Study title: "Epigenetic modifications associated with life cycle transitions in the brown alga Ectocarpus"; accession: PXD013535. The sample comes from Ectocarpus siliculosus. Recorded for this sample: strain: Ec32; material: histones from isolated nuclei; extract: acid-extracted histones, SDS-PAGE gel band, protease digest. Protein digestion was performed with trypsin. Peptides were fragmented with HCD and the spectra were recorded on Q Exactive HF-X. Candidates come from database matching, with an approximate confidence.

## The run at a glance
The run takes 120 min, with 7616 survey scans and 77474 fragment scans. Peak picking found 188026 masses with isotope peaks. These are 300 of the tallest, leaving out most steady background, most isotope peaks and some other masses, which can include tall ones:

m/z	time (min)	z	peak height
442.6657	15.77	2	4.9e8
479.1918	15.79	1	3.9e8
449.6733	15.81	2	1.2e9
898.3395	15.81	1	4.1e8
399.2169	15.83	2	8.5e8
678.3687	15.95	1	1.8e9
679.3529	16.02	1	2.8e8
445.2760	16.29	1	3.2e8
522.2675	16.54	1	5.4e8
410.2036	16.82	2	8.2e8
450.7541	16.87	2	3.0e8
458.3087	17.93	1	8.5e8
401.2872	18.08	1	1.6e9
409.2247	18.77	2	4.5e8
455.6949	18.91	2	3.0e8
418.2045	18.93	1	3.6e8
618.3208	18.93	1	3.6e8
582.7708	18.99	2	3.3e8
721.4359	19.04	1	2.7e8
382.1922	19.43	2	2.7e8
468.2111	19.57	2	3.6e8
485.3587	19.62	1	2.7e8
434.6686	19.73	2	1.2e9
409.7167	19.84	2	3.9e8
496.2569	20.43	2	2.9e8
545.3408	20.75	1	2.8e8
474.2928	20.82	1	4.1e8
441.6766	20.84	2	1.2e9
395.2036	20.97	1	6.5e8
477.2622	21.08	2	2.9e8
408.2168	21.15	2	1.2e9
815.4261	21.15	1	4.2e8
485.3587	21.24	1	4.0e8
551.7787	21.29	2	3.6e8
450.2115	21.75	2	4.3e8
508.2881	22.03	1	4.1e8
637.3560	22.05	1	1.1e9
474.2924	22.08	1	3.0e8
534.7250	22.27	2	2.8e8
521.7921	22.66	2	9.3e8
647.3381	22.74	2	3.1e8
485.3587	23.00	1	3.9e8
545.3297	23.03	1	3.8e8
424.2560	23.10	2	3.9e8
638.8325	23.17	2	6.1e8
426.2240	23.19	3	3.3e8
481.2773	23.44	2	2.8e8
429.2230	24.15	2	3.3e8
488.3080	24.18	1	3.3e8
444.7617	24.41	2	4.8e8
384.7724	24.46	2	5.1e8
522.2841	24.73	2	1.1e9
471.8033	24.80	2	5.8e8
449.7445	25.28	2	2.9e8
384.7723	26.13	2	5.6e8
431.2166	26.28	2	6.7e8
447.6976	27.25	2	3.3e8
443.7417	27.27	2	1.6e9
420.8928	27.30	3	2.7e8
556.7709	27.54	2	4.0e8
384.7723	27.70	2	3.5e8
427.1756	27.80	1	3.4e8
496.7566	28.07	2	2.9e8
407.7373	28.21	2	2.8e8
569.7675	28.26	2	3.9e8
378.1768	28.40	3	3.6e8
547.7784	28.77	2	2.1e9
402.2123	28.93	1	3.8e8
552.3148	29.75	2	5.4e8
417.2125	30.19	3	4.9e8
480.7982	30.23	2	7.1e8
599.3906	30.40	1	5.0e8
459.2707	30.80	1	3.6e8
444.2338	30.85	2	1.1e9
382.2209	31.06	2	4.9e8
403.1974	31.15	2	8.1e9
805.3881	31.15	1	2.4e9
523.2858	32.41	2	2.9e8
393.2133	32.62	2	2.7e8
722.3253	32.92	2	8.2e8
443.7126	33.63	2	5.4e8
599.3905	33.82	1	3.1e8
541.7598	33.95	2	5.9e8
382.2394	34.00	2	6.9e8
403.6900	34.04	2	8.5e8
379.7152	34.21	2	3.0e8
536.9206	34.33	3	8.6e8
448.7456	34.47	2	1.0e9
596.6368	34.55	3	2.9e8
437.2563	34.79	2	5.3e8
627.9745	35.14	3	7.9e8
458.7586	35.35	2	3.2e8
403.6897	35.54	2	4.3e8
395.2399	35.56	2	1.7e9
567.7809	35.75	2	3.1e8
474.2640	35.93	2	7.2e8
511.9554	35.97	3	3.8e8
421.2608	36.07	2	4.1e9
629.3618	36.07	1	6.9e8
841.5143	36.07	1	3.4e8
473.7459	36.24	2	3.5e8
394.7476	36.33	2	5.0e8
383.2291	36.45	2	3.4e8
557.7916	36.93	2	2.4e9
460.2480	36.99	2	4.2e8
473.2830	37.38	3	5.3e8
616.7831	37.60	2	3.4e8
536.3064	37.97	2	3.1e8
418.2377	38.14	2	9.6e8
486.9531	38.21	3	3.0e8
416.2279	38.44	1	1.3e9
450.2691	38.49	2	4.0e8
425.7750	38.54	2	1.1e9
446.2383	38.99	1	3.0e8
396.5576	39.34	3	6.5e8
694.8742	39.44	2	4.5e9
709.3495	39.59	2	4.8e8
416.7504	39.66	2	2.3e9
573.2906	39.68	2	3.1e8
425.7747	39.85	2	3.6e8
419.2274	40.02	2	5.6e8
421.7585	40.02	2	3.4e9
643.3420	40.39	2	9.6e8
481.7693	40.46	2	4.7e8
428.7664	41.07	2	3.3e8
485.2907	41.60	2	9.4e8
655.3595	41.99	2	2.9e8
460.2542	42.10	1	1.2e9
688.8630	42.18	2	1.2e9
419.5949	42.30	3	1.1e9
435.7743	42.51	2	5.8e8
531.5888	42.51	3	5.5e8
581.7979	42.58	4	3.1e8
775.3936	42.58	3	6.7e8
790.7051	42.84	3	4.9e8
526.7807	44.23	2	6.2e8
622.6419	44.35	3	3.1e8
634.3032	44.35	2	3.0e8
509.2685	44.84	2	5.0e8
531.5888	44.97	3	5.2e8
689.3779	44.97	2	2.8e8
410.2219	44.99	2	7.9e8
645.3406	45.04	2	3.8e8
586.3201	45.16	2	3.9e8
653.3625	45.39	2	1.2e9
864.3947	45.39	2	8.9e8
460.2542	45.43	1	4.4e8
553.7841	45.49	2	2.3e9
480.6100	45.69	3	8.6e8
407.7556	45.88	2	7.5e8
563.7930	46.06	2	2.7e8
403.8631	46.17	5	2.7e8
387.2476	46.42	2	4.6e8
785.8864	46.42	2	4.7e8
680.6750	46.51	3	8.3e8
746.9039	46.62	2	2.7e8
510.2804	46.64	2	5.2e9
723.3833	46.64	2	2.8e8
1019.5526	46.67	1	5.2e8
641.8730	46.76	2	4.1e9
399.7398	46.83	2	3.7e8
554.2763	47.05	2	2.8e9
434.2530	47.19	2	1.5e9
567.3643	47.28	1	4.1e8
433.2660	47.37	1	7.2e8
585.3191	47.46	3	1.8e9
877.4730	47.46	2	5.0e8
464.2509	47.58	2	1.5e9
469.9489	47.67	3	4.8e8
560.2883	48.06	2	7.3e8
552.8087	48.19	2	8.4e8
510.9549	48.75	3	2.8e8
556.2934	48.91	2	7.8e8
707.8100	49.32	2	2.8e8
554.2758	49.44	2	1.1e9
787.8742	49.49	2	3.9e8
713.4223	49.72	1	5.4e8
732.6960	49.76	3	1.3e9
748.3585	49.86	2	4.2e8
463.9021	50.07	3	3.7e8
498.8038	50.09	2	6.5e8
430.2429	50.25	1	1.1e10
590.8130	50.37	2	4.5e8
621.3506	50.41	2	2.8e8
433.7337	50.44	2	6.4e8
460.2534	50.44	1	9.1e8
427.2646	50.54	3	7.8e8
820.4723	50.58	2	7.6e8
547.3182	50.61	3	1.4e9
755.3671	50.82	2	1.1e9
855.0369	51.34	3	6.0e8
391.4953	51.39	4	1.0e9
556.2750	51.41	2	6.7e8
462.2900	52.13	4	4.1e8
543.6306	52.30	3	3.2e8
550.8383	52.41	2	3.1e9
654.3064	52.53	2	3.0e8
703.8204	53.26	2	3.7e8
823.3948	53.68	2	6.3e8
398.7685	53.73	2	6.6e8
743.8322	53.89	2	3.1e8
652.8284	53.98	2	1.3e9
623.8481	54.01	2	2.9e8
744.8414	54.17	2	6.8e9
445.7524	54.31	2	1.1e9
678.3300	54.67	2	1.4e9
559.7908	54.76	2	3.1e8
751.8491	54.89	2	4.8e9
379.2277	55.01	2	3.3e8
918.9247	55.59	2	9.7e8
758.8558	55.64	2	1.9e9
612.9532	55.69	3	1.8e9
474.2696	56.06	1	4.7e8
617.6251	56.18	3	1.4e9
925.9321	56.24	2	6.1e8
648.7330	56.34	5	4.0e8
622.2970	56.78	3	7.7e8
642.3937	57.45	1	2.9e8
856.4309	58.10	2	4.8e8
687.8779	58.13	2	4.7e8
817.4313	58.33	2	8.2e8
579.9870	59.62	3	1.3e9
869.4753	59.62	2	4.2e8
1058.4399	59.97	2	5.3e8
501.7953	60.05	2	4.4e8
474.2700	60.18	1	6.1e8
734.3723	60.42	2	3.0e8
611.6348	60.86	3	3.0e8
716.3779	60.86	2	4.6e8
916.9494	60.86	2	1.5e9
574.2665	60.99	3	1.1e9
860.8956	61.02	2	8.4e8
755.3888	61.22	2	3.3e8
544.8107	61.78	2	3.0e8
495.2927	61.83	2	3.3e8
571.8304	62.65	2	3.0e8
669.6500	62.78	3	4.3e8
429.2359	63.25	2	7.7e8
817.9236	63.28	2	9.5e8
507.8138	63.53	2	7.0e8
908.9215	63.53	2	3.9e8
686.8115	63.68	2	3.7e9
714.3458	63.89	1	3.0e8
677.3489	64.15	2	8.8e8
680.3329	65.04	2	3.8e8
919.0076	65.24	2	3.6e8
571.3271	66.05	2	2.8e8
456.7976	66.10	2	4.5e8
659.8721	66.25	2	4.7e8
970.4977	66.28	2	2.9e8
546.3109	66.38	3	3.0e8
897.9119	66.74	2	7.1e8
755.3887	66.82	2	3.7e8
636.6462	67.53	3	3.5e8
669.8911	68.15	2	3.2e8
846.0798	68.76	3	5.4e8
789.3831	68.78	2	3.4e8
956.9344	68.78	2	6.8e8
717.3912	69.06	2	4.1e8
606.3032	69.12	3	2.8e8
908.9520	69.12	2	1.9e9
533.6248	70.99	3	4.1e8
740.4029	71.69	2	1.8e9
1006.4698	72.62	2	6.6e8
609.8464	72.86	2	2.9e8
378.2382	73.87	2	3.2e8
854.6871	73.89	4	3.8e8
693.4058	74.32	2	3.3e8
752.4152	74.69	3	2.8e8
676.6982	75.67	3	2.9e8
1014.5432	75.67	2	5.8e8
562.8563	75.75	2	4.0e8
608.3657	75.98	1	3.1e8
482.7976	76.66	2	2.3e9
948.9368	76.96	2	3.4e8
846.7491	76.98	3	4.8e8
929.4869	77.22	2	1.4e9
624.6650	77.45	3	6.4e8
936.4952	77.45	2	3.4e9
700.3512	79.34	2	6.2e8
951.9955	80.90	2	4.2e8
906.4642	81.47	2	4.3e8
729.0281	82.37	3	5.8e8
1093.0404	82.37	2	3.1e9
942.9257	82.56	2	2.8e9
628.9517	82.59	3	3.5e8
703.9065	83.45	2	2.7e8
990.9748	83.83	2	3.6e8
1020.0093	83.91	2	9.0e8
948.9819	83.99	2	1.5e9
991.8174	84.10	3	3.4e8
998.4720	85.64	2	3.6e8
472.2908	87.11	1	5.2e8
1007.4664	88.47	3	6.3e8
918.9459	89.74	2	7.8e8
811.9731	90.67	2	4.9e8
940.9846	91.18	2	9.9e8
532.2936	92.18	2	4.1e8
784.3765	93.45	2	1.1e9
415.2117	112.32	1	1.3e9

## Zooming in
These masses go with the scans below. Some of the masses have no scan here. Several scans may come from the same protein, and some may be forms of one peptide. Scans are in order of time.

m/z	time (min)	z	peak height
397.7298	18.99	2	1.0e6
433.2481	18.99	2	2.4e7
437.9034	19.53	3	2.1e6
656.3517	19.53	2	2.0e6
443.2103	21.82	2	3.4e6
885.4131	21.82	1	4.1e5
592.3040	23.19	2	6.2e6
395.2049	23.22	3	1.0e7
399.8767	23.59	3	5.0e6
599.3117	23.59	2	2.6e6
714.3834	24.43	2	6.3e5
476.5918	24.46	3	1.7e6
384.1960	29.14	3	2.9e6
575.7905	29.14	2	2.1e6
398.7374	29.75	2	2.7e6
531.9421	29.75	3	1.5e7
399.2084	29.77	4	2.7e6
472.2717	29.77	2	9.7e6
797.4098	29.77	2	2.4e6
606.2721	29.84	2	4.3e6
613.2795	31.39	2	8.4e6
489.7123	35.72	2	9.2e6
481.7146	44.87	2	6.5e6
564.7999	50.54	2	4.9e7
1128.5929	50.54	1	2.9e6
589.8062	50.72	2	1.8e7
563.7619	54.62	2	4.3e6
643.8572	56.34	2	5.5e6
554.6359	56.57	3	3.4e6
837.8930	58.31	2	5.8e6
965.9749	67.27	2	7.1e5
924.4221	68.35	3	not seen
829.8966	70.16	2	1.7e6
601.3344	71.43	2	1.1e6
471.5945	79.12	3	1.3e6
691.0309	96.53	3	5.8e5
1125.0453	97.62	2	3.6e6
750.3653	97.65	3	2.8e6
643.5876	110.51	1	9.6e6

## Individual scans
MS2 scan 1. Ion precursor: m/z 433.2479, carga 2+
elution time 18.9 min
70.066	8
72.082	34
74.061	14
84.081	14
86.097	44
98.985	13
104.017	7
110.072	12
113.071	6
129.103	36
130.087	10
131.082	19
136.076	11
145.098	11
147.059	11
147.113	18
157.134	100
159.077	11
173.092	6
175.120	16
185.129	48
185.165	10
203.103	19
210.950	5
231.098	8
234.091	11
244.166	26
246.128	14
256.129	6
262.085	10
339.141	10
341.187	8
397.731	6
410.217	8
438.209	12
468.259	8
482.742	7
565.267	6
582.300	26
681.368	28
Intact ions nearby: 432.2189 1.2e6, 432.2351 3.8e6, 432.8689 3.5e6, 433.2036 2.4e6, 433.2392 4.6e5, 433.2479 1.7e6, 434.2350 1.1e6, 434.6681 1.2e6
Putative IDs:
1) ALVNSHPK [99%]
From: Similar to ribosomal protein S29 (Esi_0134_0071, D7FJK2)
What each peak is:
y1 147.113
y2 244.166
y4 468.259
y5 582.300
y6 681.368
y6++ 341.187
y7++ 397.731
b2 185.129
y1-H2O 129.103
y1-NH3 130.087
a2 157.134
int(NSH) 339.141
int(VNSH) 438.209
P immonium 70.066
V immonium 72.082
K-NH3 immonium 84.081
L/I immonium 86.097
H immonium 110.072

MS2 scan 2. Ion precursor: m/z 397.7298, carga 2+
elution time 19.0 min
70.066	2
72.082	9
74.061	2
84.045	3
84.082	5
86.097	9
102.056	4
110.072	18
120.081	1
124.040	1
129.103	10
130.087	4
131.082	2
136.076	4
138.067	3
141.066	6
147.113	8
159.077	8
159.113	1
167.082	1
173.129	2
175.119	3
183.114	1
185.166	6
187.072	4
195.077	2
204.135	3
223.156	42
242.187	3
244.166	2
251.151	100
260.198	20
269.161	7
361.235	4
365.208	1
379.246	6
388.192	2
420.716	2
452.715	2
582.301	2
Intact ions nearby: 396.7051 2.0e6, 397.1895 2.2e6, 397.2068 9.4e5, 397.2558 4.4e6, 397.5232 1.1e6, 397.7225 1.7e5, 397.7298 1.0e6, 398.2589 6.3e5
Putative IDs:
1) LVNSHPK [35%]
From: Similar to ribosomal protein S29 (Esi_0134_0071, D7FJK2), if the peptide is right
What each peak is:
y1 147.113
y2 244.166
y5 582.301
y1-H2O 129.103
y1-NH3 130.087
a2 185.166
P immonium 70.066
V immonium 72.082
K-NH3 immonium 84.082
L/I immonium 86.097
H immonium 110.072

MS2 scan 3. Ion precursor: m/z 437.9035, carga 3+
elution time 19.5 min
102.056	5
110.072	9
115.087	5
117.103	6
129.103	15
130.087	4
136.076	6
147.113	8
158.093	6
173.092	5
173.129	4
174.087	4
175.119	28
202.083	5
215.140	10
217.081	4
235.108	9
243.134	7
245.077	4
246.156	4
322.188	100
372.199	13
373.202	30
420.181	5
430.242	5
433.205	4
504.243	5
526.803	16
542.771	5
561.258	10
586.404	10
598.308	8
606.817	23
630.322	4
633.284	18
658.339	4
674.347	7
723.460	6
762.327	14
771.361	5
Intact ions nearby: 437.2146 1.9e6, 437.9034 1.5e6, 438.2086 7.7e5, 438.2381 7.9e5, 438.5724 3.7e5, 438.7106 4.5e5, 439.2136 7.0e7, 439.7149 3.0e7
Putative IDs:
1) VC(cam)SNQHGLIRK [99%]
From: Similar to ribosomal protein S29 (Esi_0134_0071, D7FJK2)
What each peak is:
y1 147.113
y5 586.404
y6 723.460
y9++ 526.803
y10++ 606.817
y1-H2O 129.103
y1-NH3 130.087
y10-NH3++ 598.308
H immonium 110.072

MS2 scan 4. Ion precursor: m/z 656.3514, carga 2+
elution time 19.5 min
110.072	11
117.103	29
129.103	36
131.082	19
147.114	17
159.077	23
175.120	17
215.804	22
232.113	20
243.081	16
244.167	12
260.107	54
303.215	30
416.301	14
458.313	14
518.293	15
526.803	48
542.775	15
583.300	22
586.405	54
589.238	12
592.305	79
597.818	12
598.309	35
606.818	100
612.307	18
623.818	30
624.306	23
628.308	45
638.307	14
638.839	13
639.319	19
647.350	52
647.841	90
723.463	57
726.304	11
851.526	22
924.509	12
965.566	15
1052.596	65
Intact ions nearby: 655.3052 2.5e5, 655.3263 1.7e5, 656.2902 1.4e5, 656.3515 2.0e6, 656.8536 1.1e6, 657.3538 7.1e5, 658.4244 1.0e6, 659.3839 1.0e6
Same neutral mass as scan 3, in a different charge state and at about the same time. Shared peaks include that scan's y1, y5, y6, y9++ and y10++.
Putative IDs:
1) VC(cam)SNQHGLIRK [99%]
From: Similar to ribosomal protein S29 (Esi_0134_0071, D7FJK2)
What each peak is:
y1 147.114
y2 303.215
y3 416.301
y5 586.405
y6 723.463
y7 851.526
y8 965.566
y9 1052.596
y9++ 526.803
y10++ 606.818
b2 260.107
b5 589.238
b6 726.304
b10++ 583.300
y1-H2O 129.103
y9-NH3++ 518.293
y10-H2O++ 597.818
y10-NH3++ 598.309
a2 232.113
precursor-H2O++ 647.350
precursor-NH3++ 647.841
H immonium 110.072

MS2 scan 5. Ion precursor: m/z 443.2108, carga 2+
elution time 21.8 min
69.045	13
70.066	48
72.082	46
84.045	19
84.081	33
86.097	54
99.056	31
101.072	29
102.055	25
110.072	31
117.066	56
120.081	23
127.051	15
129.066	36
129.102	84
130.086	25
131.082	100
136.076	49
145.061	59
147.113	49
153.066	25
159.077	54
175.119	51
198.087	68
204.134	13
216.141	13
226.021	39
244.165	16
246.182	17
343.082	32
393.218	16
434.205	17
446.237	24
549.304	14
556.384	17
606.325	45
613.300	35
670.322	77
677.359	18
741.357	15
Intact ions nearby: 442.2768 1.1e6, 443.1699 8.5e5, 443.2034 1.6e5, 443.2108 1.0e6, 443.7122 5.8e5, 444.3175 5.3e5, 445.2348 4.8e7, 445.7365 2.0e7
Putative IDs:
1) GSAGGYM(ox)VK [99%]
From: Uncharacterized protein (Esi_0949_0001, D7G946)
What each peak is:
y1 147.113
y2 246.182
y3 393.218
y5 613.300
y6 670.322
y7 741.357
b2 145.061
y1-H2O 129.102
y1-NH3 130.086
y5-CH4SO 549.304
y6-CH4SO 606.325
y7-CH4SO 677.359
b2-H2O 127.051
b3-H2O 198.087
a2 117.066
precursor-H2O++ 434.205
V immonium 72.082
K-NH3 immonium 84.081
Y immonium 136.076

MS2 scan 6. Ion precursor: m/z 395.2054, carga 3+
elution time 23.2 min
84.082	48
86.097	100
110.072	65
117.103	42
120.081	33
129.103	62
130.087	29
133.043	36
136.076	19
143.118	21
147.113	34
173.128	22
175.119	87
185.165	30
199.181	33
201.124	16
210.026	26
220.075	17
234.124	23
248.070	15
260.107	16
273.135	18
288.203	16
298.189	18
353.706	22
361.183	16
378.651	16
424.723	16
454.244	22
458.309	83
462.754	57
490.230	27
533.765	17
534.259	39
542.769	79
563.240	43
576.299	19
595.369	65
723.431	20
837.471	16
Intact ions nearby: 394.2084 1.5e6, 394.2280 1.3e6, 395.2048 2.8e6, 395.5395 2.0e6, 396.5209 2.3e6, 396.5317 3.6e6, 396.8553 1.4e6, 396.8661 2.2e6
Relative to scan 4, the neutral mass is about 128.09 Da lighter. Recurring here: scan 4's b2. Shifted by that mass: scan 4's y2 to 175.119 (y1 here), y3 to 288.203 (y2 here), y5 to 458.309 (y4 here), y6 to 595.369 (y5 here), y7 to 723.431 (y6 here).
Putative IDs:
1) VC(cam)SNQHGLIR [99%]
From: Similar to ribosomal protein S29 (Esi_0134_0071, D7FJK2)
What each peak is:
y1 175.119
y2 288.203
y4 458.309
y5 595.369
y5++ 298.189
y6 723.431
y7 837.471
y8++ 462.754
y9++ 542.769
b2 260.107
y6-NH3++ 353.706
y8-NH3++ 454.244
y9-H2O++ 533.765
y9-NH3++ 534.259
int(C(cam)S-CO) 220.075
int(C(cam)S) 248.070
L/I immonium 86.097
H immonium 110.072
C(cam) immonium 133.043

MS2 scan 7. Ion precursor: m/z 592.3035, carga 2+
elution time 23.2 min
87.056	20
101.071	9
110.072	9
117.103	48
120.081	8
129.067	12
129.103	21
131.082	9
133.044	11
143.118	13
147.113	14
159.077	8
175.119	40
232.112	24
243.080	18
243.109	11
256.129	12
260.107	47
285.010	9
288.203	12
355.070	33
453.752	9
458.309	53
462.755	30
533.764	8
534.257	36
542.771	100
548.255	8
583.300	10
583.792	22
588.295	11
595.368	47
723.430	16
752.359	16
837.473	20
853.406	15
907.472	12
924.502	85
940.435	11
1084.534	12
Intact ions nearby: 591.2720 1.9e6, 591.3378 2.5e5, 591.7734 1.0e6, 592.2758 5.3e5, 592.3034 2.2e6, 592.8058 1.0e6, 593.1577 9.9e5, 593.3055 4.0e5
The same neutral mass as scan 6, at another charge and at about the same time. Recurring here: that scan's y1, y2, y4, y5, y6, y7, y8++ and y9++.
Putative IDs:
1) VC(cam)SNQHGLIR [99%]
From: Similar to ribosomal protein S29 (Esi_0134_0071, D7FJK2)
What each peak is:
y1 175.119
y2 288.203
y4 458.309
y5 595.368
y6 723.430
y7 837.473
y8 924.502
y8++ 462.755
y9 1084.534
y9++ 542.771
b2 260.107
y8-NH3 907.472
y8-H2O++ 453.752
y9-H2O++ 533.764
y9-NH3++ 534.257
a2 232.112
precursor-H2O++ 583.300
precursor-NH3++ 583.792
int(NQ) 243.109
N immonium 87.056
Q immonium 101.071
H immonium 110.072
C(cam) immonium 133.044

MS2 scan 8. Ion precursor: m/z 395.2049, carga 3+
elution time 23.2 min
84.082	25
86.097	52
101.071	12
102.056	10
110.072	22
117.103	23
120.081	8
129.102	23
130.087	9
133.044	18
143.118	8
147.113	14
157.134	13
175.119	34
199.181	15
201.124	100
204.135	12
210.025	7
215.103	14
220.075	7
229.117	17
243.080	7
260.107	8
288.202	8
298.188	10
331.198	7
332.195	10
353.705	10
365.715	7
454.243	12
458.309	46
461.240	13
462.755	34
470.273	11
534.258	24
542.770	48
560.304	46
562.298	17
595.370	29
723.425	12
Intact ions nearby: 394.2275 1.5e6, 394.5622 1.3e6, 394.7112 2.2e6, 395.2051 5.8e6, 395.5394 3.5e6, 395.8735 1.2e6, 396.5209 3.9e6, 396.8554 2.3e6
The same neutral mass as scan 7, at another charge and at about the same time. Recurring here: that scan's b2, y1, y2, y4, y5, y6, y8++ and y9++.
Putative IDs:
1) VC(cam)SNQHGLIR [99%]
From: Similar to ribosomal protein S29 (Esi_0134_0071, D7FJK2)
What each peak is:
y1 175.119
y2 288.202
y4 458.309
y5 595.370
y5++ 298.188
y6 723.425
y8++ 462.755
y9++ 542.770
b2 260.107
y6-NH3++ 353.705
y8-NH3++ 454.243
y9-NH3++ 534.258
L/I immonium 86.097
Q immonium 101.071
H immonium 110.072
C(cam) immonium 133.044

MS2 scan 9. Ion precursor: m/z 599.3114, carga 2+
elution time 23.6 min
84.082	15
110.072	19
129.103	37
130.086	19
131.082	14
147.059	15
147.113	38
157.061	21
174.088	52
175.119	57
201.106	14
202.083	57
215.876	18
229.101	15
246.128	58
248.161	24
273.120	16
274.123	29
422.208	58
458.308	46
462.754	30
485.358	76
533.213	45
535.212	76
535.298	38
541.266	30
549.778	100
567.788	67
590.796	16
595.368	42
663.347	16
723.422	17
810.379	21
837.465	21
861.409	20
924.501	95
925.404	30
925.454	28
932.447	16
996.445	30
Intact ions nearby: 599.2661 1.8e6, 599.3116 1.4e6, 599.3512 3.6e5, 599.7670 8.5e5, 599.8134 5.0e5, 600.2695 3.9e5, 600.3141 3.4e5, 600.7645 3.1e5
Against scan 6, this peptide measures about 14.01 Da heavier. Shared peaks include that scan's y1, y4, y5, y6, y7 and y8++. Moved by the same mass, divided by the ion's charge: scan 6's b2 to 274.123, y9++ to 549.778.
Putative IDs:
1) VC(pam)SNQHGLIR [90%]
From: Similar to ribosomal protein S29 (Esi_0134_0071, D7FJK2)
What each peak is:
y1 175.119
y4 458.308
y5 595.368
y6 723.422
y7 837.465
y8 924.501
y8++ 462.754
y9++ 549.778
b2 274.123
y9-NH3++ 541.266
a2 246.128
precursor-NH3++ 590.796
H immonium 110.072

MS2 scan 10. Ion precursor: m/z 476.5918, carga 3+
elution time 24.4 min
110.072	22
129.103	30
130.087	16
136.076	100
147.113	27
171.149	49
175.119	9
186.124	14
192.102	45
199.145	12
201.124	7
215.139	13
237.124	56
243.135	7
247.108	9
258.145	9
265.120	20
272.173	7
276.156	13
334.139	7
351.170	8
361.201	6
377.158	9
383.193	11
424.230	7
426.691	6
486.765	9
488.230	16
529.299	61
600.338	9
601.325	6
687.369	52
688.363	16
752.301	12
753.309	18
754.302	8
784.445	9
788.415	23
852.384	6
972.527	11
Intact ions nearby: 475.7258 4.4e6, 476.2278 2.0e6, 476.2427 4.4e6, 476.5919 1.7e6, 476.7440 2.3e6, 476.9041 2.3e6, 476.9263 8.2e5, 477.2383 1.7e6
Putative IDs:
1) IENVSTGVNNKPR [90%]
From: Peptidyl-prolyl cis-trans isomerase (Esi_0037_0010, D8LLJ7)
What each peak is:
y1 175.119
y2 272.173
y7 784.445
y9 972.527
y9++ 486.765
b2 243.135
a2 215.139
Looks chimeric with: YTSAPGVEK (2+), giving y1 147.113, b2 265.120, y2 276.156, y5 529.299, y6 600.338, y7 687.369, y8 788.415

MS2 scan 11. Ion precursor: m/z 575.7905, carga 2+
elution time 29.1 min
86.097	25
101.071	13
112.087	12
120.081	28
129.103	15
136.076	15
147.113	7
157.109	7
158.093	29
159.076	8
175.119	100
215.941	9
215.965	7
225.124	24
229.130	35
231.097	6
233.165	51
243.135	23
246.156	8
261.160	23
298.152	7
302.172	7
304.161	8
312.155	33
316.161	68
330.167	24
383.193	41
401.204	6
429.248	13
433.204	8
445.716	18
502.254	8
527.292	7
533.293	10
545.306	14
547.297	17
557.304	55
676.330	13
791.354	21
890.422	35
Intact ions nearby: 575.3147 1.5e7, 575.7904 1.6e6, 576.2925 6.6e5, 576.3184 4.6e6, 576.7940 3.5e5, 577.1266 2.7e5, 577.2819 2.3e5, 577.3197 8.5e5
Putative IDs:
1) FIVDKDEER [99%]
From: Uncharacterized protein (Esi_0949_0001, D7G946)
What each peak is:
y1 175.119
y2 304.161
y3 433.204
y5 676.330
y6 791.354
y7 890.422
y7++ 445.716
y8++ 502.254
b2 261.160
y1-H2O 157.109
y1-NH3 158.093
a2 233.165
L/I immonium 86.097
R-NH3 immonium 112.087
F immonium 120.081

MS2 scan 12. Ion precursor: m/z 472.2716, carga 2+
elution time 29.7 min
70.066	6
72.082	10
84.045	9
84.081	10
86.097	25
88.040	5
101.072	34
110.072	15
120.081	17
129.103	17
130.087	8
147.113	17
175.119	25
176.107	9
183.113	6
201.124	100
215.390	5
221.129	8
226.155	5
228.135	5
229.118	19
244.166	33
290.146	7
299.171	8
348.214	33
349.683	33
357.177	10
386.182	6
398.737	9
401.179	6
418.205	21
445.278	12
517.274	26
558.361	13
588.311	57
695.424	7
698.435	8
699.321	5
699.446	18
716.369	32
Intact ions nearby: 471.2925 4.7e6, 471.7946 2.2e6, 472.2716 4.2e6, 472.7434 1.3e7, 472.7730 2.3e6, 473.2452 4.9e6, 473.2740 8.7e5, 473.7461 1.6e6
Putative IDs:
1) FTHLGQLK [99%]
From: Uncharacterized protein (Esi_0949_0001, D7G946)
What each peak is:
y1 147.113
y4 445.278
y5 558.361
y6 695.424
y6++ 348.214
y7++ 398.737
b3 386.182
y1-H2O 129.103
y1-NH3 130.087
a2 221.129
int(LGQ) 299.171
Q-NH3 immonium 84.045
K-NH3 immonium 84.081
L/I immonium 86.097
Q immonium 101.072
H immonium 110.072
F immonium 120.081
Looks chimeric with: DLQAVQDR (2+), giving y1 175.119, b2 229.118, y2 290.146, b3 357.177, y3 418.205, y4 517.274, y5 588.311, y6 716.369

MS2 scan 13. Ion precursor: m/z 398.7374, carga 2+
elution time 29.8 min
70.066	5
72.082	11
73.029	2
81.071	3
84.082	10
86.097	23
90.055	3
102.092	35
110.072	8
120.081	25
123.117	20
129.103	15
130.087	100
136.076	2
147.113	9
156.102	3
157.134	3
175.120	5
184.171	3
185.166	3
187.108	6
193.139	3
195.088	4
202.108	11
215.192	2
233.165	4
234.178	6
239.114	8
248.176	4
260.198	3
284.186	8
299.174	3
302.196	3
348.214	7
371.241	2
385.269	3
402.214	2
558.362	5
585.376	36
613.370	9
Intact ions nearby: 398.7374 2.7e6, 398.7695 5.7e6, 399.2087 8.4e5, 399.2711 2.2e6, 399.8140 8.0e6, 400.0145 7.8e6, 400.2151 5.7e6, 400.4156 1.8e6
Compared with scan 12, this peptide measures about 147.07 Da lighter. Shared peaks include that scan's y1, y5 and y6++. Shifted by that mass: scan 12's b3 to 239.114 (b2 here).
Putative IDs:
1) THLGQLK [90%]
From: Uncharacterized protein (Esi_0949_0001, D7G946)
What each peak is:
y1 147.113
y2 260.198
y5 558.362
y6++ 348.214
b2 239.114
y1-H2O 129.103
y1-NH3 130.087
int(LGQ) 299.174
K-NH3 immonium 84.082
L/I immonium 86.097
H immonium 110.072

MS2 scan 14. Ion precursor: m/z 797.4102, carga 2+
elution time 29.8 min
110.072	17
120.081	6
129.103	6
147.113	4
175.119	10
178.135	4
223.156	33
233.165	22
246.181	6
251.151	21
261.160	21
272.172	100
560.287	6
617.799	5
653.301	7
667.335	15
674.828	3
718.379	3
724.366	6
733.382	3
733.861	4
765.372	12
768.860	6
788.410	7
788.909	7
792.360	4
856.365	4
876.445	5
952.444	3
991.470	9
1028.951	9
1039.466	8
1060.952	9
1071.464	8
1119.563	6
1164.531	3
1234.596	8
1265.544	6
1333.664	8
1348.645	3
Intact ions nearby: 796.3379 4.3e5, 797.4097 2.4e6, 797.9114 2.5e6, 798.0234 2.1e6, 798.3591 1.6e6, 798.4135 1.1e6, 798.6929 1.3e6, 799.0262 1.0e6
Compared with scan 11, the neutral mass is about 443.24 Da heavier. Recurring here: scan 11's b2. Moved by the same mass, divided by the ion's charge: that scan's y3 to 876.445 (y7 here), y5 to 1119.563 (y9 here), y6 to 1234.596 (y10 here), y7 to 1333.664 (y11 here), y7++ to 667.335 (y11++ here).
Putative IDs:
1) FIVDKDEERSEVK [99%]
From: Uncharacterized protein (Esi_0949_0001, D7G946)
What each peak is:
y1 147.113
y2 246.181
y7 876.445
y8 991.470
y9 1119.563
y9++ 560.287
y10 1234.596
y10++ 617.799
y11 1333.664
y11++ 667.335
b2 261.160
b6 718.379
b11 1348.645
b11++ 674.828
b12++ 724.366
y1-H2O 129.103
a2 233.165
precursor-H2O++ 788.410
F immonium 120.081
precursor-H2O++ iso1 788.909
Looks chimeric with: HIGTGGM(ox)ADTRDPDALDHEDPR (3+), giving y1 175.119, b2 251.151, y2 272.172, y5 653.301, b9 856.365, y8 952.444, y10 1164.531

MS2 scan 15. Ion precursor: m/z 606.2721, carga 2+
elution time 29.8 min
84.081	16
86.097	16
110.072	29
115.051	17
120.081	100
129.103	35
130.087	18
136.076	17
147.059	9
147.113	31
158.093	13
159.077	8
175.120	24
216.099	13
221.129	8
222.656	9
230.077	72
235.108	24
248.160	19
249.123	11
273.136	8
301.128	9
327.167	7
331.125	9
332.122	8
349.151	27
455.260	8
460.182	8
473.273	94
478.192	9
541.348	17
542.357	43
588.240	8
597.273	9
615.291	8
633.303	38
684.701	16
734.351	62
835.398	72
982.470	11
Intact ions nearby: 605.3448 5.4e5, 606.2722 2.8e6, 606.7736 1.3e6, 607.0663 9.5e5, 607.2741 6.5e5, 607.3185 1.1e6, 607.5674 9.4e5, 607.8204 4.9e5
Putative IDs:
1) GGDFTTC(cam)PGATK [99%]
From: Uncharacterized protein (Esi_0949_0001, D7G946)
What each peak is:
y1 147.113
y2 248.160
y5 473.273
y6 633.303
y7 734.351
y8 835.398
y9 982.470
b2 115.051
b3 230.077
b5 478.192
y1-H2O 129.103
y1-NH3 130.087
y5-H2O 455.260
y6-H2O 615.291
b5-H2O 460.182
precursor-H2O++ 597.273
int(FT-CO) 221.129
int(FT) 249.123
int(PGAT) 327.167
K-NH3 immonium 84.081
F immonium 120.081

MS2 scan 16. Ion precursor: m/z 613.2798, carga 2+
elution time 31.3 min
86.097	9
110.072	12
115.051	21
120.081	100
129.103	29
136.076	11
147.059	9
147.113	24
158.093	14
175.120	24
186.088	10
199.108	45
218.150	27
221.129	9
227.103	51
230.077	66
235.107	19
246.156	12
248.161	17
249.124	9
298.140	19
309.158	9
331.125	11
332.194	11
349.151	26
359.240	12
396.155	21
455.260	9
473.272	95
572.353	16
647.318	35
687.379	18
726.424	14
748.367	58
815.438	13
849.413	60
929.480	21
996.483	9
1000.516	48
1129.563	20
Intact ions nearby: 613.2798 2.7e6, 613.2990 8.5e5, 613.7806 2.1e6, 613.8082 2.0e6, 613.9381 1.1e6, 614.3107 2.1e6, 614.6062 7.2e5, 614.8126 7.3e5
Compared with scan 15, the neutral mass is about 14.02 Da heavier. Recurring here: that scan's b2, b3, y1, y2 and y5. Moved by the same mass: that scan's y6 to 647.318, y7 to 748.367, y8 to 849.413, y9 to 996.483.
Putative IDs:
1) GGDFTTC(pam)PGATK [90%]
From: Uncharacterized protein (Esi_0949_0001, D7G946)
What each peak is:
y1 147.113
y2 248.161
y5 473.272
y6 647.318
y7 748.367
y8 849.413
y9 996.483
b2 115.051
b3 230.077
y1-H2O 129.103
y5-H2O 455.260
int(FT-CO) 221.129
int(FT) 249.124
F immonium 120.081

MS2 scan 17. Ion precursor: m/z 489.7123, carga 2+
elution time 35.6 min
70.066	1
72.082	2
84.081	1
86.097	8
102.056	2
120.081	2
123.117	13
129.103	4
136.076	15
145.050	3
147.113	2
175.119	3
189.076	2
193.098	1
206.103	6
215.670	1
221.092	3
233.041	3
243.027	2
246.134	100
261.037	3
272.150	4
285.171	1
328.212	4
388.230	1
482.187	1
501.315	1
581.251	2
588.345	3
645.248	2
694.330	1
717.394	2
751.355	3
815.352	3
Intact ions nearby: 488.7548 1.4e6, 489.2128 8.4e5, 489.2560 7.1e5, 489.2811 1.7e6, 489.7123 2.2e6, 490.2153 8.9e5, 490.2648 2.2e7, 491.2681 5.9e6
Putative IDs:
1) YGLYM(ox)C(cam)R [99%]
From: Similar to ribosomal protein S29 (Esi_0134_0071, D7FJK2)
What each peak is:
y1 175.119
y3 482.187
y4 645.248
y6 815.352
b2 221.092
y4-CH4SO 581.251
y5-CH4SO 694.330
y6-CH4SO 751.355
a2 193.098
L/I immonium 86.097
Y immonium 136.076

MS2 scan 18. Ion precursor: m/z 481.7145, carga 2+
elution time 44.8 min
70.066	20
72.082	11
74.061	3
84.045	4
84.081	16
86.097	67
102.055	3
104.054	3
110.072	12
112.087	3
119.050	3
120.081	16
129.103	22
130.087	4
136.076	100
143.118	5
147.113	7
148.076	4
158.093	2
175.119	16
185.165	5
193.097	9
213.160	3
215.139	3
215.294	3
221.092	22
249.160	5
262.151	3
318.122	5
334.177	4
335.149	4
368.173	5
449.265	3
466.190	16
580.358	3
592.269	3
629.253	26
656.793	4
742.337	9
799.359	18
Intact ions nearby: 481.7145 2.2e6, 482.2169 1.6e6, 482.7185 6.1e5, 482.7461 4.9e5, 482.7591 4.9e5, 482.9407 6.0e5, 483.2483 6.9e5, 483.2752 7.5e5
Relative to scan 17, the neutral mass is about 16.00 Da lighter. Shared peaks include that scan's b2 and y1. Moved by the same mass: scan 17's y3 to 466.190, y4 to 629.253, y6 to 799.359.
Putative IDs:
1) YGLYMC(cam)R [99%]
From: Similar to ribosomal protein S29 (Esi_0134_0071, D7FJK2)
What each peak is:
y1 175.119
y2 335.149
y3 466.190
y4 629.253
y5 742.337
y6 799.359
b2 221.092
b3 334.177
y1-NH3 158.093
y2-NH3 318.122
a2 193.097
L/I immonium 86.097
M immonium 104.054
R-NH3 immonium 112.087
Y immonium 136.076

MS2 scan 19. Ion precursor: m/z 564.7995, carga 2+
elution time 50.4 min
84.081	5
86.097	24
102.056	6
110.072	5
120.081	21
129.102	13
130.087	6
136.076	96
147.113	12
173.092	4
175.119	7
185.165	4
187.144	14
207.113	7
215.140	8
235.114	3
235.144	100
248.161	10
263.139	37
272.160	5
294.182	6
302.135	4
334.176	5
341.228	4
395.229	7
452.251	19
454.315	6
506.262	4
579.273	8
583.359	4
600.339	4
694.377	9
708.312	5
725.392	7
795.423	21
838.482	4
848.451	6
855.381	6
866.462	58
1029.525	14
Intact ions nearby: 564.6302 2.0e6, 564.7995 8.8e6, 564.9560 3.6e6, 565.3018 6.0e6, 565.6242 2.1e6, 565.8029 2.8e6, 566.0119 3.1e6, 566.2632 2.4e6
Putative IDs:
1) VYATEIGFTK [99%]
From: Similar to ribosomal protein S29 (Esi_0134_0071, D7FJK2)
What each peak is:
y1 147.113
y2 248.161
y3 395.229
y4 452.251
y6 694.377
y7 795.423
y8 866.462
y9 1029.525
b2 263.139
b3 334.176
y1-H2O 129.102
y1-NH3 130.087
y8-H2O 848.451
y9-H2O++ 506.262
a2 235.144
int(AT) 173.092
int(ATE) 302.135
K-NH3 immonium 84.081
L/I immonium 86.097
E immonium 102.056
F immonium 120.081
Y immonium 136.076

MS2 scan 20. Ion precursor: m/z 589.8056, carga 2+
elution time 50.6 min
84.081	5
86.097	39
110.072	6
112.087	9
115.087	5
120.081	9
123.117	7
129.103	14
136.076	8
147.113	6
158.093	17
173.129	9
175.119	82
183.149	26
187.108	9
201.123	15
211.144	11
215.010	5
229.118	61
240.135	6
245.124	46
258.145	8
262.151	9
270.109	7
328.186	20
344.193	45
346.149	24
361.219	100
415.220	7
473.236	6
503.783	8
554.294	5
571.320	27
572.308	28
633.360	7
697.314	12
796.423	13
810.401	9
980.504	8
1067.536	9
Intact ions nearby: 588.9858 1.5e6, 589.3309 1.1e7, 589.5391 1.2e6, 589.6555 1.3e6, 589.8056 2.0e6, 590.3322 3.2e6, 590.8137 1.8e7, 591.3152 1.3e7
Putative IDs:
1) GDPIYSLTANK [90%]
From: Uncharacterized protein (Esi_0949_0001, D7G946)
What each peak is:
y1 147.113
y6 633.360
y7 796.423
y9++ 503.783
b3 270.109
y1-H2O 129.103
K-NH3 immonium 84.081
L/I immonium 86.097
Y immonium 136.076

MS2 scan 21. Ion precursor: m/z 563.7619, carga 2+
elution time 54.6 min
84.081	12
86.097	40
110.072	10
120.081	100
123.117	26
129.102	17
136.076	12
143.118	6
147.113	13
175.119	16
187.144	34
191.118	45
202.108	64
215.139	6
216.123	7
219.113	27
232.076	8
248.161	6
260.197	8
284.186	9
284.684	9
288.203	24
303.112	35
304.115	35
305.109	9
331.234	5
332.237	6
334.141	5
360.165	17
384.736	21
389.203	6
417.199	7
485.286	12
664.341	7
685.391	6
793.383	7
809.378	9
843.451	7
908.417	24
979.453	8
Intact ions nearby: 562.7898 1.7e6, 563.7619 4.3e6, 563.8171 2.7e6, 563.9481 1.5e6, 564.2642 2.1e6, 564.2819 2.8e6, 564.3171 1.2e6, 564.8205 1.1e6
Putative IDs:
1) FADENFDLR [99%]
From: Peptidyl-prolyl cis-trans isomerase (Esi_0037_0010, D8LLJ7)
What each peak is:
y1 175.119
y2 288.203
y5 664.341
y6 793.383
y7 908.417
y8 979.453
b2 219.113
b3 334.141
a2 191.118
L/I immonium 86.097
F immonium 120.081

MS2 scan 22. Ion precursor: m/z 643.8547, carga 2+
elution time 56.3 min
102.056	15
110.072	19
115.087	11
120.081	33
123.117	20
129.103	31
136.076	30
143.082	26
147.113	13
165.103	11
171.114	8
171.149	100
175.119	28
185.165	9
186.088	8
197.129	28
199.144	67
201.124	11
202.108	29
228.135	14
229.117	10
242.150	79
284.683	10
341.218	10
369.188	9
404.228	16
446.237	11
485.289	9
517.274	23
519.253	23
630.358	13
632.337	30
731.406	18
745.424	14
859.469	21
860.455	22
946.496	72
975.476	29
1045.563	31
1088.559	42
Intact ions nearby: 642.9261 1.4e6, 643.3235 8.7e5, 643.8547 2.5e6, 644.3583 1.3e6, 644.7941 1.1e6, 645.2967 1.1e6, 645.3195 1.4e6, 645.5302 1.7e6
Putative IDs:
1) VVLDETLAAAER [90%]
From: Uncharacterized protein (Esi_0083_0066, D7G7I3)
What each peak is:
y1 175.119
y4 446.237
y5 517.274
y6 630.358
y7 731.406
y8 860.455
y9 975.476
y10 1088.559
b2 199.144
a2 171.149
E immonium 102.056

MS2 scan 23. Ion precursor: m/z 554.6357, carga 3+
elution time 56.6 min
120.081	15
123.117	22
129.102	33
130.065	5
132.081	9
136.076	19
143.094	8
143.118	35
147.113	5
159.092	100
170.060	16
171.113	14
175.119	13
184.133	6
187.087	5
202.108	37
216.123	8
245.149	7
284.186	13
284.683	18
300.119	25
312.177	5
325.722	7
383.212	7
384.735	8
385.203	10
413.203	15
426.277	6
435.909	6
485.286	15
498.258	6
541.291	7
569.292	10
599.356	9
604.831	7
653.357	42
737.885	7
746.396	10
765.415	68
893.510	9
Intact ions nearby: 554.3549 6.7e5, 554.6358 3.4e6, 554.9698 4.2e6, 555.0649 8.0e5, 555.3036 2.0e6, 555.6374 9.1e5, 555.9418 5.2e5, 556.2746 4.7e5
Putative IDs:
1) AVWPSDLKPVAWHR [99%]
From: Uncharacterized protein (Esi_0949_0001, D7G946)
What each peak is:
y1 175.119
y2 312.177
y3 498.258
y4 569.292
y6 765.415
y6++ 383.212
y7 893.510
y10++ 604.831
y11++ 653.357
y11+++ 435.909
y12++ 746.396
b2 171.113
y12-NH3++ 737.885
a2 143.118
int(PSD) 300.119
int(PSDL) 413.203
W immonium 159.092

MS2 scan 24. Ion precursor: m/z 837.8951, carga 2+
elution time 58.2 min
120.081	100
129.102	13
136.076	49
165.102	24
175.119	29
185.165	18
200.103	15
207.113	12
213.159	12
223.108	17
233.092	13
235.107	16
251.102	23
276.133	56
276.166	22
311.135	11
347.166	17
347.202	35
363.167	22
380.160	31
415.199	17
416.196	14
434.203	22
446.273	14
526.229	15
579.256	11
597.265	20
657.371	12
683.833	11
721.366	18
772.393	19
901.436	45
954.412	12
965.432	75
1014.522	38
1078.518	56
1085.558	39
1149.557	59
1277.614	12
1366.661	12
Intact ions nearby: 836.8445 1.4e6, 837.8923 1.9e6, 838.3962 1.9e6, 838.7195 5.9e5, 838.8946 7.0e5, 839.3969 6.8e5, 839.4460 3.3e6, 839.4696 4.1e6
Putative IDs:
1) YSFQAIEDM(ox)QVATR [99%]
From: Uncharacterized protein (Esi_0949_0001, D7G946)
What each peak is:
y1 175.119
y2 276.166
y3 347.202
y4 446.273
y6 721.366
y8 965.432
y9 1078.518
y10 1149.557
y11 1277.614
b2 251.102
b4 526.229
b5 597.265
b8 954.412
y6-CH4SO 657.371
y7-CH4SO 772.393
y8-CH4SO 901.436
y9-CH4SO 1014.522
y10-CH4SO 1085.558
b2-H2O 233.092
b3-H2O 380.160
b5-H2O 579.256
a2 223.108
int(QA) 200.103
int(SF-CO) 207.113
int(SF) 235.107
int(FQ) 276.133
int(SFQ) 363.167
int(SFQA) 434.203
F immonium 120.081
Y immonium 136.076

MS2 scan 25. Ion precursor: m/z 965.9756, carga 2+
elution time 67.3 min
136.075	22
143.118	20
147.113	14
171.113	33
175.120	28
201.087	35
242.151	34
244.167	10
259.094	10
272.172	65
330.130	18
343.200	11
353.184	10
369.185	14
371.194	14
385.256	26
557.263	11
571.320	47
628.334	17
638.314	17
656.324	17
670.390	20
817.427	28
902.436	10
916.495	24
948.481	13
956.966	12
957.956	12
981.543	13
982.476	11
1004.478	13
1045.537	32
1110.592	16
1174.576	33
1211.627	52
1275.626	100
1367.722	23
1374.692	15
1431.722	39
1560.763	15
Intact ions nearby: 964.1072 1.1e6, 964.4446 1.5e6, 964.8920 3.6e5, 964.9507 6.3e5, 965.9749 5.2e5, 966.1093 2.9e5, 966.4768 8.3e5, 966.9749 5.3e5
Putative IDs:
1) GLAEEGVTEEVM(ox)VGELPR [99%]
From: Uncharacterized protein (Esi_0079_0059, D7G6N7)
What each peak is:
y1 175.120
y2 272.172
y3 385.256
y5 571.320
y6 670.390
y7 817.427
y8 916.495
y9 1045.537
y10 1174.576
y11 1275.626
y11++ 638.314
y12 1374.692
y13 1431.722
y14 1560.763
b2 171.113
b3 242.151
b4 371.194
b6 557.263
b7 656.324
y9-CH4SO 981.543
y11-CH4SO 1211.627
y13-CH4SO 1367.722
b4-H2O 353.184
a2 143.118
a4 343.200
a7 628.334
precursor-H2O++ 956.966
int(AE) 201.087
int(EE) 259.094
int(AEE) 330.130

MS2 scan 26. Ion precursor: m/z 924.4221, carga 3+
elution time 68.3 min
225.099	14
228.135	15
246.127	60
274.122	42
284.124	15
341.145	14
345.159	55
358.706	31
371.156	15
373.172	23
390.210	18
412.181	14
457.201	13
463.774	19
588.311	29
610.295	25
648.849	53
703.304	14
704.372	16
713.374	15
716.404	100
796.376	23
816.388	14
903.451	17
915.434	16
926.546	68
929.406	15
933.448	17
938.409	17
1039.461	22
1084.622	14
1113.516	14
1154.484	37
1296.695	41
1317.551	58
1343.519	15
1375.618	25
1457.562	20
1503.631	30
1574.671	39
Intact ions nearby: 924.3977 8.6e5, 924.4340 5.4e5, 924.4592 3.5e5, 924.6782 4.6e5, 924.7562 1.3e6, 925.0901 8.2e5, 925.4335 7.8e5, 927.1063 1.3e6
Putative IDs: no peptide assigned

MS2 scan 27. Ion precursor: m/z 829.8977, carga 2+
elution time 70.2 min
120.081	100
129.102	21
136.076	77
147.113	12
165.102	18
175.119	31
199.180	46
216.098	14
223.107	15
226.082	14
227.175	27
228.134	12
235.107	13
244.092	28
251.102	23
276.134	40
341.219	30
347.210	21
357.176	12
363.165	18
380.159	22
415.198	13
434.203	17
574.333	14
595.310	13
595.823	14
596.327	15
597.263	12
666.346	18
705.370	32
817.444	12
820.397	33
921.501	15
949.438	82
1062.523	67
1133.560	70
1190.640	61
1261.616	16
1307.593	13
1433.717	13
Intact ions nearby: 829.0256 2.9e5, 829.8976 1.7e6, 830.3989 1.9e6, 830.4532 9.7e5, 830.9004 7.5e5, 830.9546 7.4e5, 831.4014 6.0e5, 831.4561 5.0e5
Relative to scan 24, the neutral mass is about 15.99 Da lighter. The peaks in common include scan 24's b2, b5 and y1. Shifted by that mass: scan 24's y6 to 705.370, y8 to 949.438, y9 to 1062.523, y10 to 1133.560, y11 to 1261.616.
Putative IDs:
1) YSFQAIEDMQVATR [99%]
From: Uncharacterized protein (Esi_0949_0001, D7G946)
What each peak is:
y1 175.119
y5 574.333
y6 705.370
y7 820.397
y8 949.438
y9 1062.523
y10 1133.560
y11 1261.616
b2 251.102
b5 597.263
b3-H2O 380.159
a2 223.107
int(QV) 228.134
int(SF) 235.107
int(FQ) 276.134
int(SFQ) 363.165
int(SFQA) 434.203
F immonium 120.081
Y immonium 136.076

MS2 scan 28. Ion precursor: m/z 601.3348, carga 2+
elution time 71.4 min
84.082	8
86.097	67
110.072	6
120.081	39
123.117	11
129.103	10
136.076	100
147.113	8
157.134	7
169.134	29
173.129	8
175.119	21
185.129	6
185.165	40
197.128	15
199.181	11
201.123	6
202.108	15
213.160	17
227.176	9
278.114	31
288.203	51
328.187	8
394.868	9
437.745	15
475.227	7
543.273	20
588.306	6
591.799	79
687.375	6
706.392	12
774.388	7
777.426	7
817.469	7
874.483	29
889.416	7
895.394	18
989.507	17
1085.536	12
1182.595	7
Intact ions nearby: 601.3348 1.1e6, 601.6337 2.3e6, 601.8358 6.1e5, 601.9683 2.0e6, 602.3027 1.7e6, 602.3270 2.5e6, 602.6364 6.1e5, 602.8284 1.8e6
Putative IDs:
1) VLDPASMLTVR [99%]
From: Peptidyl-prolyl cis-trans isomerase (Esi_0037_0010, D8LLJ7)
What each peak is:
y1 175.119
y6 706.392
y7 777.426
y8 874.483
y8++ 437.745
y9 989.507
b2 213.160
b3 328.187
a2 185.165
L/I immonium 86.097
Looks chimeric with: GGYFPVPPVDSFHDIR (3+), giving b3 278.114, y2 288.203, y6 774.388, y7 889.416, y9 1085.536, y10 1182.595

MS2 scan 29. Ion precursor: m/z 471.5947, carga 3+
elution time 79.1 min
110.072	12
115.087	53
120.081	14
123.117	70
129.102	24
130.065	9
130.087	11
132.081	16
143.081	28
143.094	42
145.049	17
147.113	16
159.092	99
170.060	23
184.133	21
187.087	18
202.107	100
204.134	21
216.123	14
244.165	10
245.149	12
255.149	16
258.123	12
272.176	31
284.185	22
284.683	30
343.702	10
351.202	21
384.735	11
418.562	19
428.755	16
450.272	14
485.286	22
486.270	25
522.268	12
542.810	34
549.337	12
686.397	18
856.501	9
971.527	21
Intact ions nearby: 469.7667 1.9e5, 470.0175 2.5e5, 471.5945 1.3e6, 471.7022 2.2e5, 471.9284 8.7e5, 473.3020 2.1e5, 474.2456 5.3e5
Putative IDs:
1) AAWLDGLHVVFGK [99%]
From: Peptidyl-prolyl cis-trans isomerase (Esi_0037_0010, D8LLJ7)
What each peak is:
y1 147.113
y2 204.134
y3 351.202
y4 450.272
y5 549.337
y6 686.397
y6++ 343.702
y8 856.501
y8++ 428.755
y9 971.527
y9++ 486.270
y10++ 542.810
b2 143.081
y1-H2O 129.102
y1-NH3 130.087
a2 115.087
int(AW) 258.123
H immonium 110.072
F immonium 120.081
W immonium 159.092

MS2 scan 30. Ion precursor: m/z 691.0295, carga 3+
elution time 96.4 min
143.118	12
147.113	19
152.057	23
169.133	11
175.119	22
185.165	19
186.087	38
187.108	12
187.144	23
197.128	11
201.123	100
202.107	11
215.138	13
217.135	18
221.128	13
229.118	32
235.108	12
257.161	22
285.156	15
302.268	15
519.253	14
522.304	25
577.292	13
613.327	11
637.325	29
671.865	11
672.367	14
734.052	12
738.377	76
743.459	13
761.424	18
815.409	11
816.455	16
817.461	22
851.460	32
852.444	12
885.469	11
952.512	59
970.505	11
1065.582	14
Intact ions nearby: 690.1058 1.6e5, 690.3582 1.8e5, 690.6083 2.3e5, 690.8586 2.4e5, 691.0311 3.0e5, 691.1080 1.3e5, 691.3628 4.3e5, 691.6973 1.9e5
Putative IDs:
1) GGAVYAIGSETLTITDSLFR [99%]
From: Probable extracellular nuclease (Esi_0029_0052, D7FVA4)
What each peak is:
y1 175.119
y4 522.304
y5 637.325
y6 738.377
y7 851.460
y8 952.512
y9 1065.582
b3 186.087
b4 285.156
b6 519.253
y18-NH3++ 970.505
a4 257.161
int(TL-CO) 187.144
int(TL-H2O) 197.128
int(SL) 201.123
int(TL) 215.138
int(YA) 235.108

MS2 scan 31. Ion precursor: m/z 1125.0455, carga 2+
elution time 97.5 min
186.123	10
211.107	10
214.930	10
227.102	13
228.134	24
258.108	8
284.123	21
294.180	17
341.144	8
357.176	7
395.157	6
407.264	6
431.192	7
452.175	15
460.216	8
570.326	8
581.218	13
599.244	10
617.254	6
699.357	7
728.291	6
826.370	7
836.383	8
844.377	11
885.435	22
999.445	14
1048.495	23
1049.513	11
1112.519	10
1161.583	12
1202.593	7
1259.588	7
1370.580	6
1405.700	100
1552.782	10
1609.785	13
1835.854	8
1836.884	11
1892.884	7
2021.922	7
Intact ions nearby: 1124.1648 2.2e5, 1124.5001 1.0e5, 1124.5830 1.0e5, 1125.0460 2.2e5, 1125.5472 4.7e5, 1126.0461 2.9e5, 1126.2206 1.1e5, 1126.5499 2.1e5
Putative IDs:
1) VQEGPEGFPFLYGEEYIFK [99%]
From: Uncharacterized protein (Esi_0949_0001, D7G946)
What each peak is:
y2 294.180
y3 407.264
y4 570.326
y7 885.435
y8 1048.495
y9 1161.583
y11 1405.700
y12 1552.782
y13 1609.785
y16 1892.884
y17 2021.922
b2 228.134
b3 357.176
b8 844.377
b2-NH3 211.107
b8-H2O 826.370
int(PE) 227.102
int(QE) 258.108
int(EGP) 284.123
int(GPEG) 341.144
int(PEGF) 431.192

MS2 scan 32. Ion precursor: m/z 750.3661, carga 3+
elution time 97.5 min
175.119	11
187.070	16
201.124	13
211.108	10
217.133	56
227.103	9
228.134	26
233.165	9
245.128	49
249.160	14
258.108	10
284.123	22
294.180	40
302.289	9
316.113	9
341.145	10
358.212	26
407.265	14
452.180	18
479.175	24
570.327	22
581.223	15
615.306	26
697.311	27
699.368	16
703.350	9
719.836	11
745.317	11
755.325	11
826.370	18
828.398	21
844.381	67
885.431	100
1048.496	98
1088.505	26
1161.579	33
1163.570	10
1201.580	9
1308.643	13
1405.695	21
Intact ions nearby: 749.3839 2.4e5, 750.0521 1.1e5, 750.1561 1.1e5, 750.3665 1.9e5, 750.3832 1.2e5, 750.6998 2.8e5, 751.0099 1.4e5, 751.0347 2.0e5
Same neutral mass as scan 31, in a different charge state and at about the same time. Shared peaks include scan 31's b8, y2, y3, y4, y7, y8, y9 and y11.
Putative IDs:
1) VQEGPEGFPFLYGEEYIFK [99%]
From: Uncharacterized protein (Esi_0949_0001, D7G946)
What each peak is:
y2 294.180
y3 407.265
y4 570.327
y5 699.368
y6 828.398
y7 885.431
y8 1048.496
y9 1161.579
y10 1308.643
y11 1405.695
y11++ 703.350
b2 228.134
b7 697.311
b8 844.381
b10 1088.505
b11 1201.580
b2-NH3 211.108
b8-H2O 826.370
int(EG) 187.070
int(FP-CO) 217.133
int(PE) 227.103
int(FP) 245.128
int(QE) 258.108
int(EGP) 284.123
int(GEE) 316.113
int(GPEG) 341.145
int(PFL) 358.212
int(YGEE) 479.175

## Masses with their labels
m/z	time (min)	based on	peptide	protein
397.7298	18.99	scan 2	LVNSHPK (only a guess)	Similar to ribosomal protein S29 (D7FJK2), if the peptide is right
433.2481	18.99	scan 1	ALVNSHPK	Similar to ribosomal protein S29 (D7FJK2)
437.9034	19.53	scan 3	VC(cam)SNQHGLIRK	Similar to ribosomal protein S29 (D7FJK2)
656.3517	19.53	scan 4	VC(cam)SNQHGLIRK	Similar to ribosomal protein S29 (D7FJK2)
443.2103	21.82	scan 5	GSAGGYM(ox)VK	Uncharacterized protein (D7G946)
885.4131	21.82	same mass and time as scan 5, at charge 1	GSAGGYM(ox)VK	Uncharacterized protein (D7G946)
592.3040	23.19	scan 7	VC(cam)SNQHGLIR	Similar to ribosomal protein S29 (D7FJK2)
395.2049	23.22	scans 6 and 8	VC(cam)SNQHGLIR	Similar to ribosomal protein S29 (D7FJK2)
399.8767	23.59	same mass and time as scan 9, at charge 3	VC(pam)SNQHGLIR	Similar to ribosomal protein S29 (D7FJK2)
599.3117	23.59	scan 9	VC(pam)SNQHGLIR	Similar to ribosomal protein S29 (D7FJK2)
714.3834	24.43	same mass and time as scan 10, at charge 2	IENVSTGVNNKPR	Peptidyl-prolyl cis-trans isomerase (D8LLJ7)
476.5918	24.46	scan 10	IENVSTGVNNKPR	Peptidyl-prolyl cis-trans isomerase (D8LLJ7)
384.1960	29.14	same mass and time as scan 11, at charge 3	FIVDKDEER	Uncharacterized protein (D7G946)
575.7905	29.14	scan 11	FIVDKDEER	Uncharacterized protein (D7G946)
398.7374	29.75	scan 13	THLGQLK	Uncharacterized protein (D7G946)
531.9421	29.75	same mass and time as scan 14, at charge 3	FIVDKDEERSEVK	Uncharacterized protein (D7G946)
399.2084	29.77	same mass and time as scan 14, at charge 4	FIVDKDEERSEVK	Uncharacterized protein (D7G946)
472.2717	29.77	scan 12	FTHLGQLK	Uncharacterized protein (D7G946)
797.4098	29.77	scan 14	FIVDKDEERSEVK	Uncharacterized protein (D7G946)
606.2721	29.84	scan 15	GGDFTTC(cam)PGATK	Uncharacterized protein (D7G946)
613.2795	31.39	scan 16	GGDFTTC(pam)PGATK	Uncharacterized protein (D7G946)
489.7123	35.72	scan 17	YGLYM(ox)C(cam)R	Similar to ribosomal protein S29 (D7FJK2)
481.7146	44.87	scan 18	YGLYMC(cam)R	Similar to ribosomal protein S29 (D7FJK2)
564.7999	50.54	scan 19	VYATEIGFTK	Similar to ribosomal protein S29 (D7FJK2)
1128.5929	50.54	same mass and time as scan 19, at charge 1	VYATEIGFTK	Similar to ribosomal protein S29 (D7FJK2)
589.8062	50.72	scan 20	GDPIYSLTANK	Uncharacterized protein (D7G946)
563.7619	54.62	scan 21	FADENFDLR	Peptidyl-prolyl cis-trans isomerase (D8LLJ7)
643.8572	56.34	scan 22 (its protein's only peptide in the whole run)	VVLDETLAAAER	Uncharacterized protein (D7G7I3) (rests on one peptide)
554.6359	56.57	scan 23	AVWPSDLKPVAWHR	Uncharacterized protein (D7G946)
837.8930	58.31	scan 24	YSFQAIEDM(ox)QVATR	Uncharacterized protein (D7G946)
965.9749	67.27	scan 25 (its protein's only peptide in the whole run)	GLAEEGVTEEVM(ox)VGELPR	Uncharacterized protein (D7G6N7) (rests on one peptide)
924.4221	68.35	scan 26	unknown	-
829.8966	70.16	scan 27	YSFQAIEDMQVATR	Uncharacterized protein (D7G946)
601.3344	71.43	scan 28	VLDPASMLTVR	Peptidyl-prolyl cis-trans isomerase (D8LLJ7)
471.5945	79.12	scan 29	AAWLDGLHVVFGK	Peptidyl-prolyl cis-trans isomerase (D8LLJ7)
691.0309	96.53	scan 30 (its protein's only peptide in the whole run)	GGAVYAIGSETLTITDSLFR	Probable extracellular nuclease (D7FVA4) (rests on one peptide)
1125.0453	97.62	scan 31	VQEGPEGFPFLYGEEYIFK	Uncharacterized protein (D7G946)
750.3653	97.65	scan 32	VQEGPEGFPFLYGEEYIFK	Uncharacterized protein (D7G946)
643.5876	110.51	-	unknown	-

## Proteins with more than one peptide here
- Scans 1, 3, 4, 6, 7, 8, 9, 17, 18 and 19: 5 peptides of Similar to ribosomal protein S29 (Esi_0134_0071, D7FJK2). These scans cover residues 47-54, 65-82 and 87-96 of its 98 residues. Scan 2 may belong here too.
- Scans 5, 11, 12, 13, 14, 15, 16, 20, 23, 24, 27, 31 and 32: 10 peptides of Uncharacterized protein (Esi_0949_0001, D7G946). These scans cover residues 134-145, 152-225 and 283-296 of its 400 residues.
- Scans 10, 21, 28 and 29: 4 peptides of Peptidyl-prolyl cis-trans isomerase (Esi_0037_0010, D8LLJ7). These scans cover residues 101-109, 137-160 and 162-174 of its 185 residues.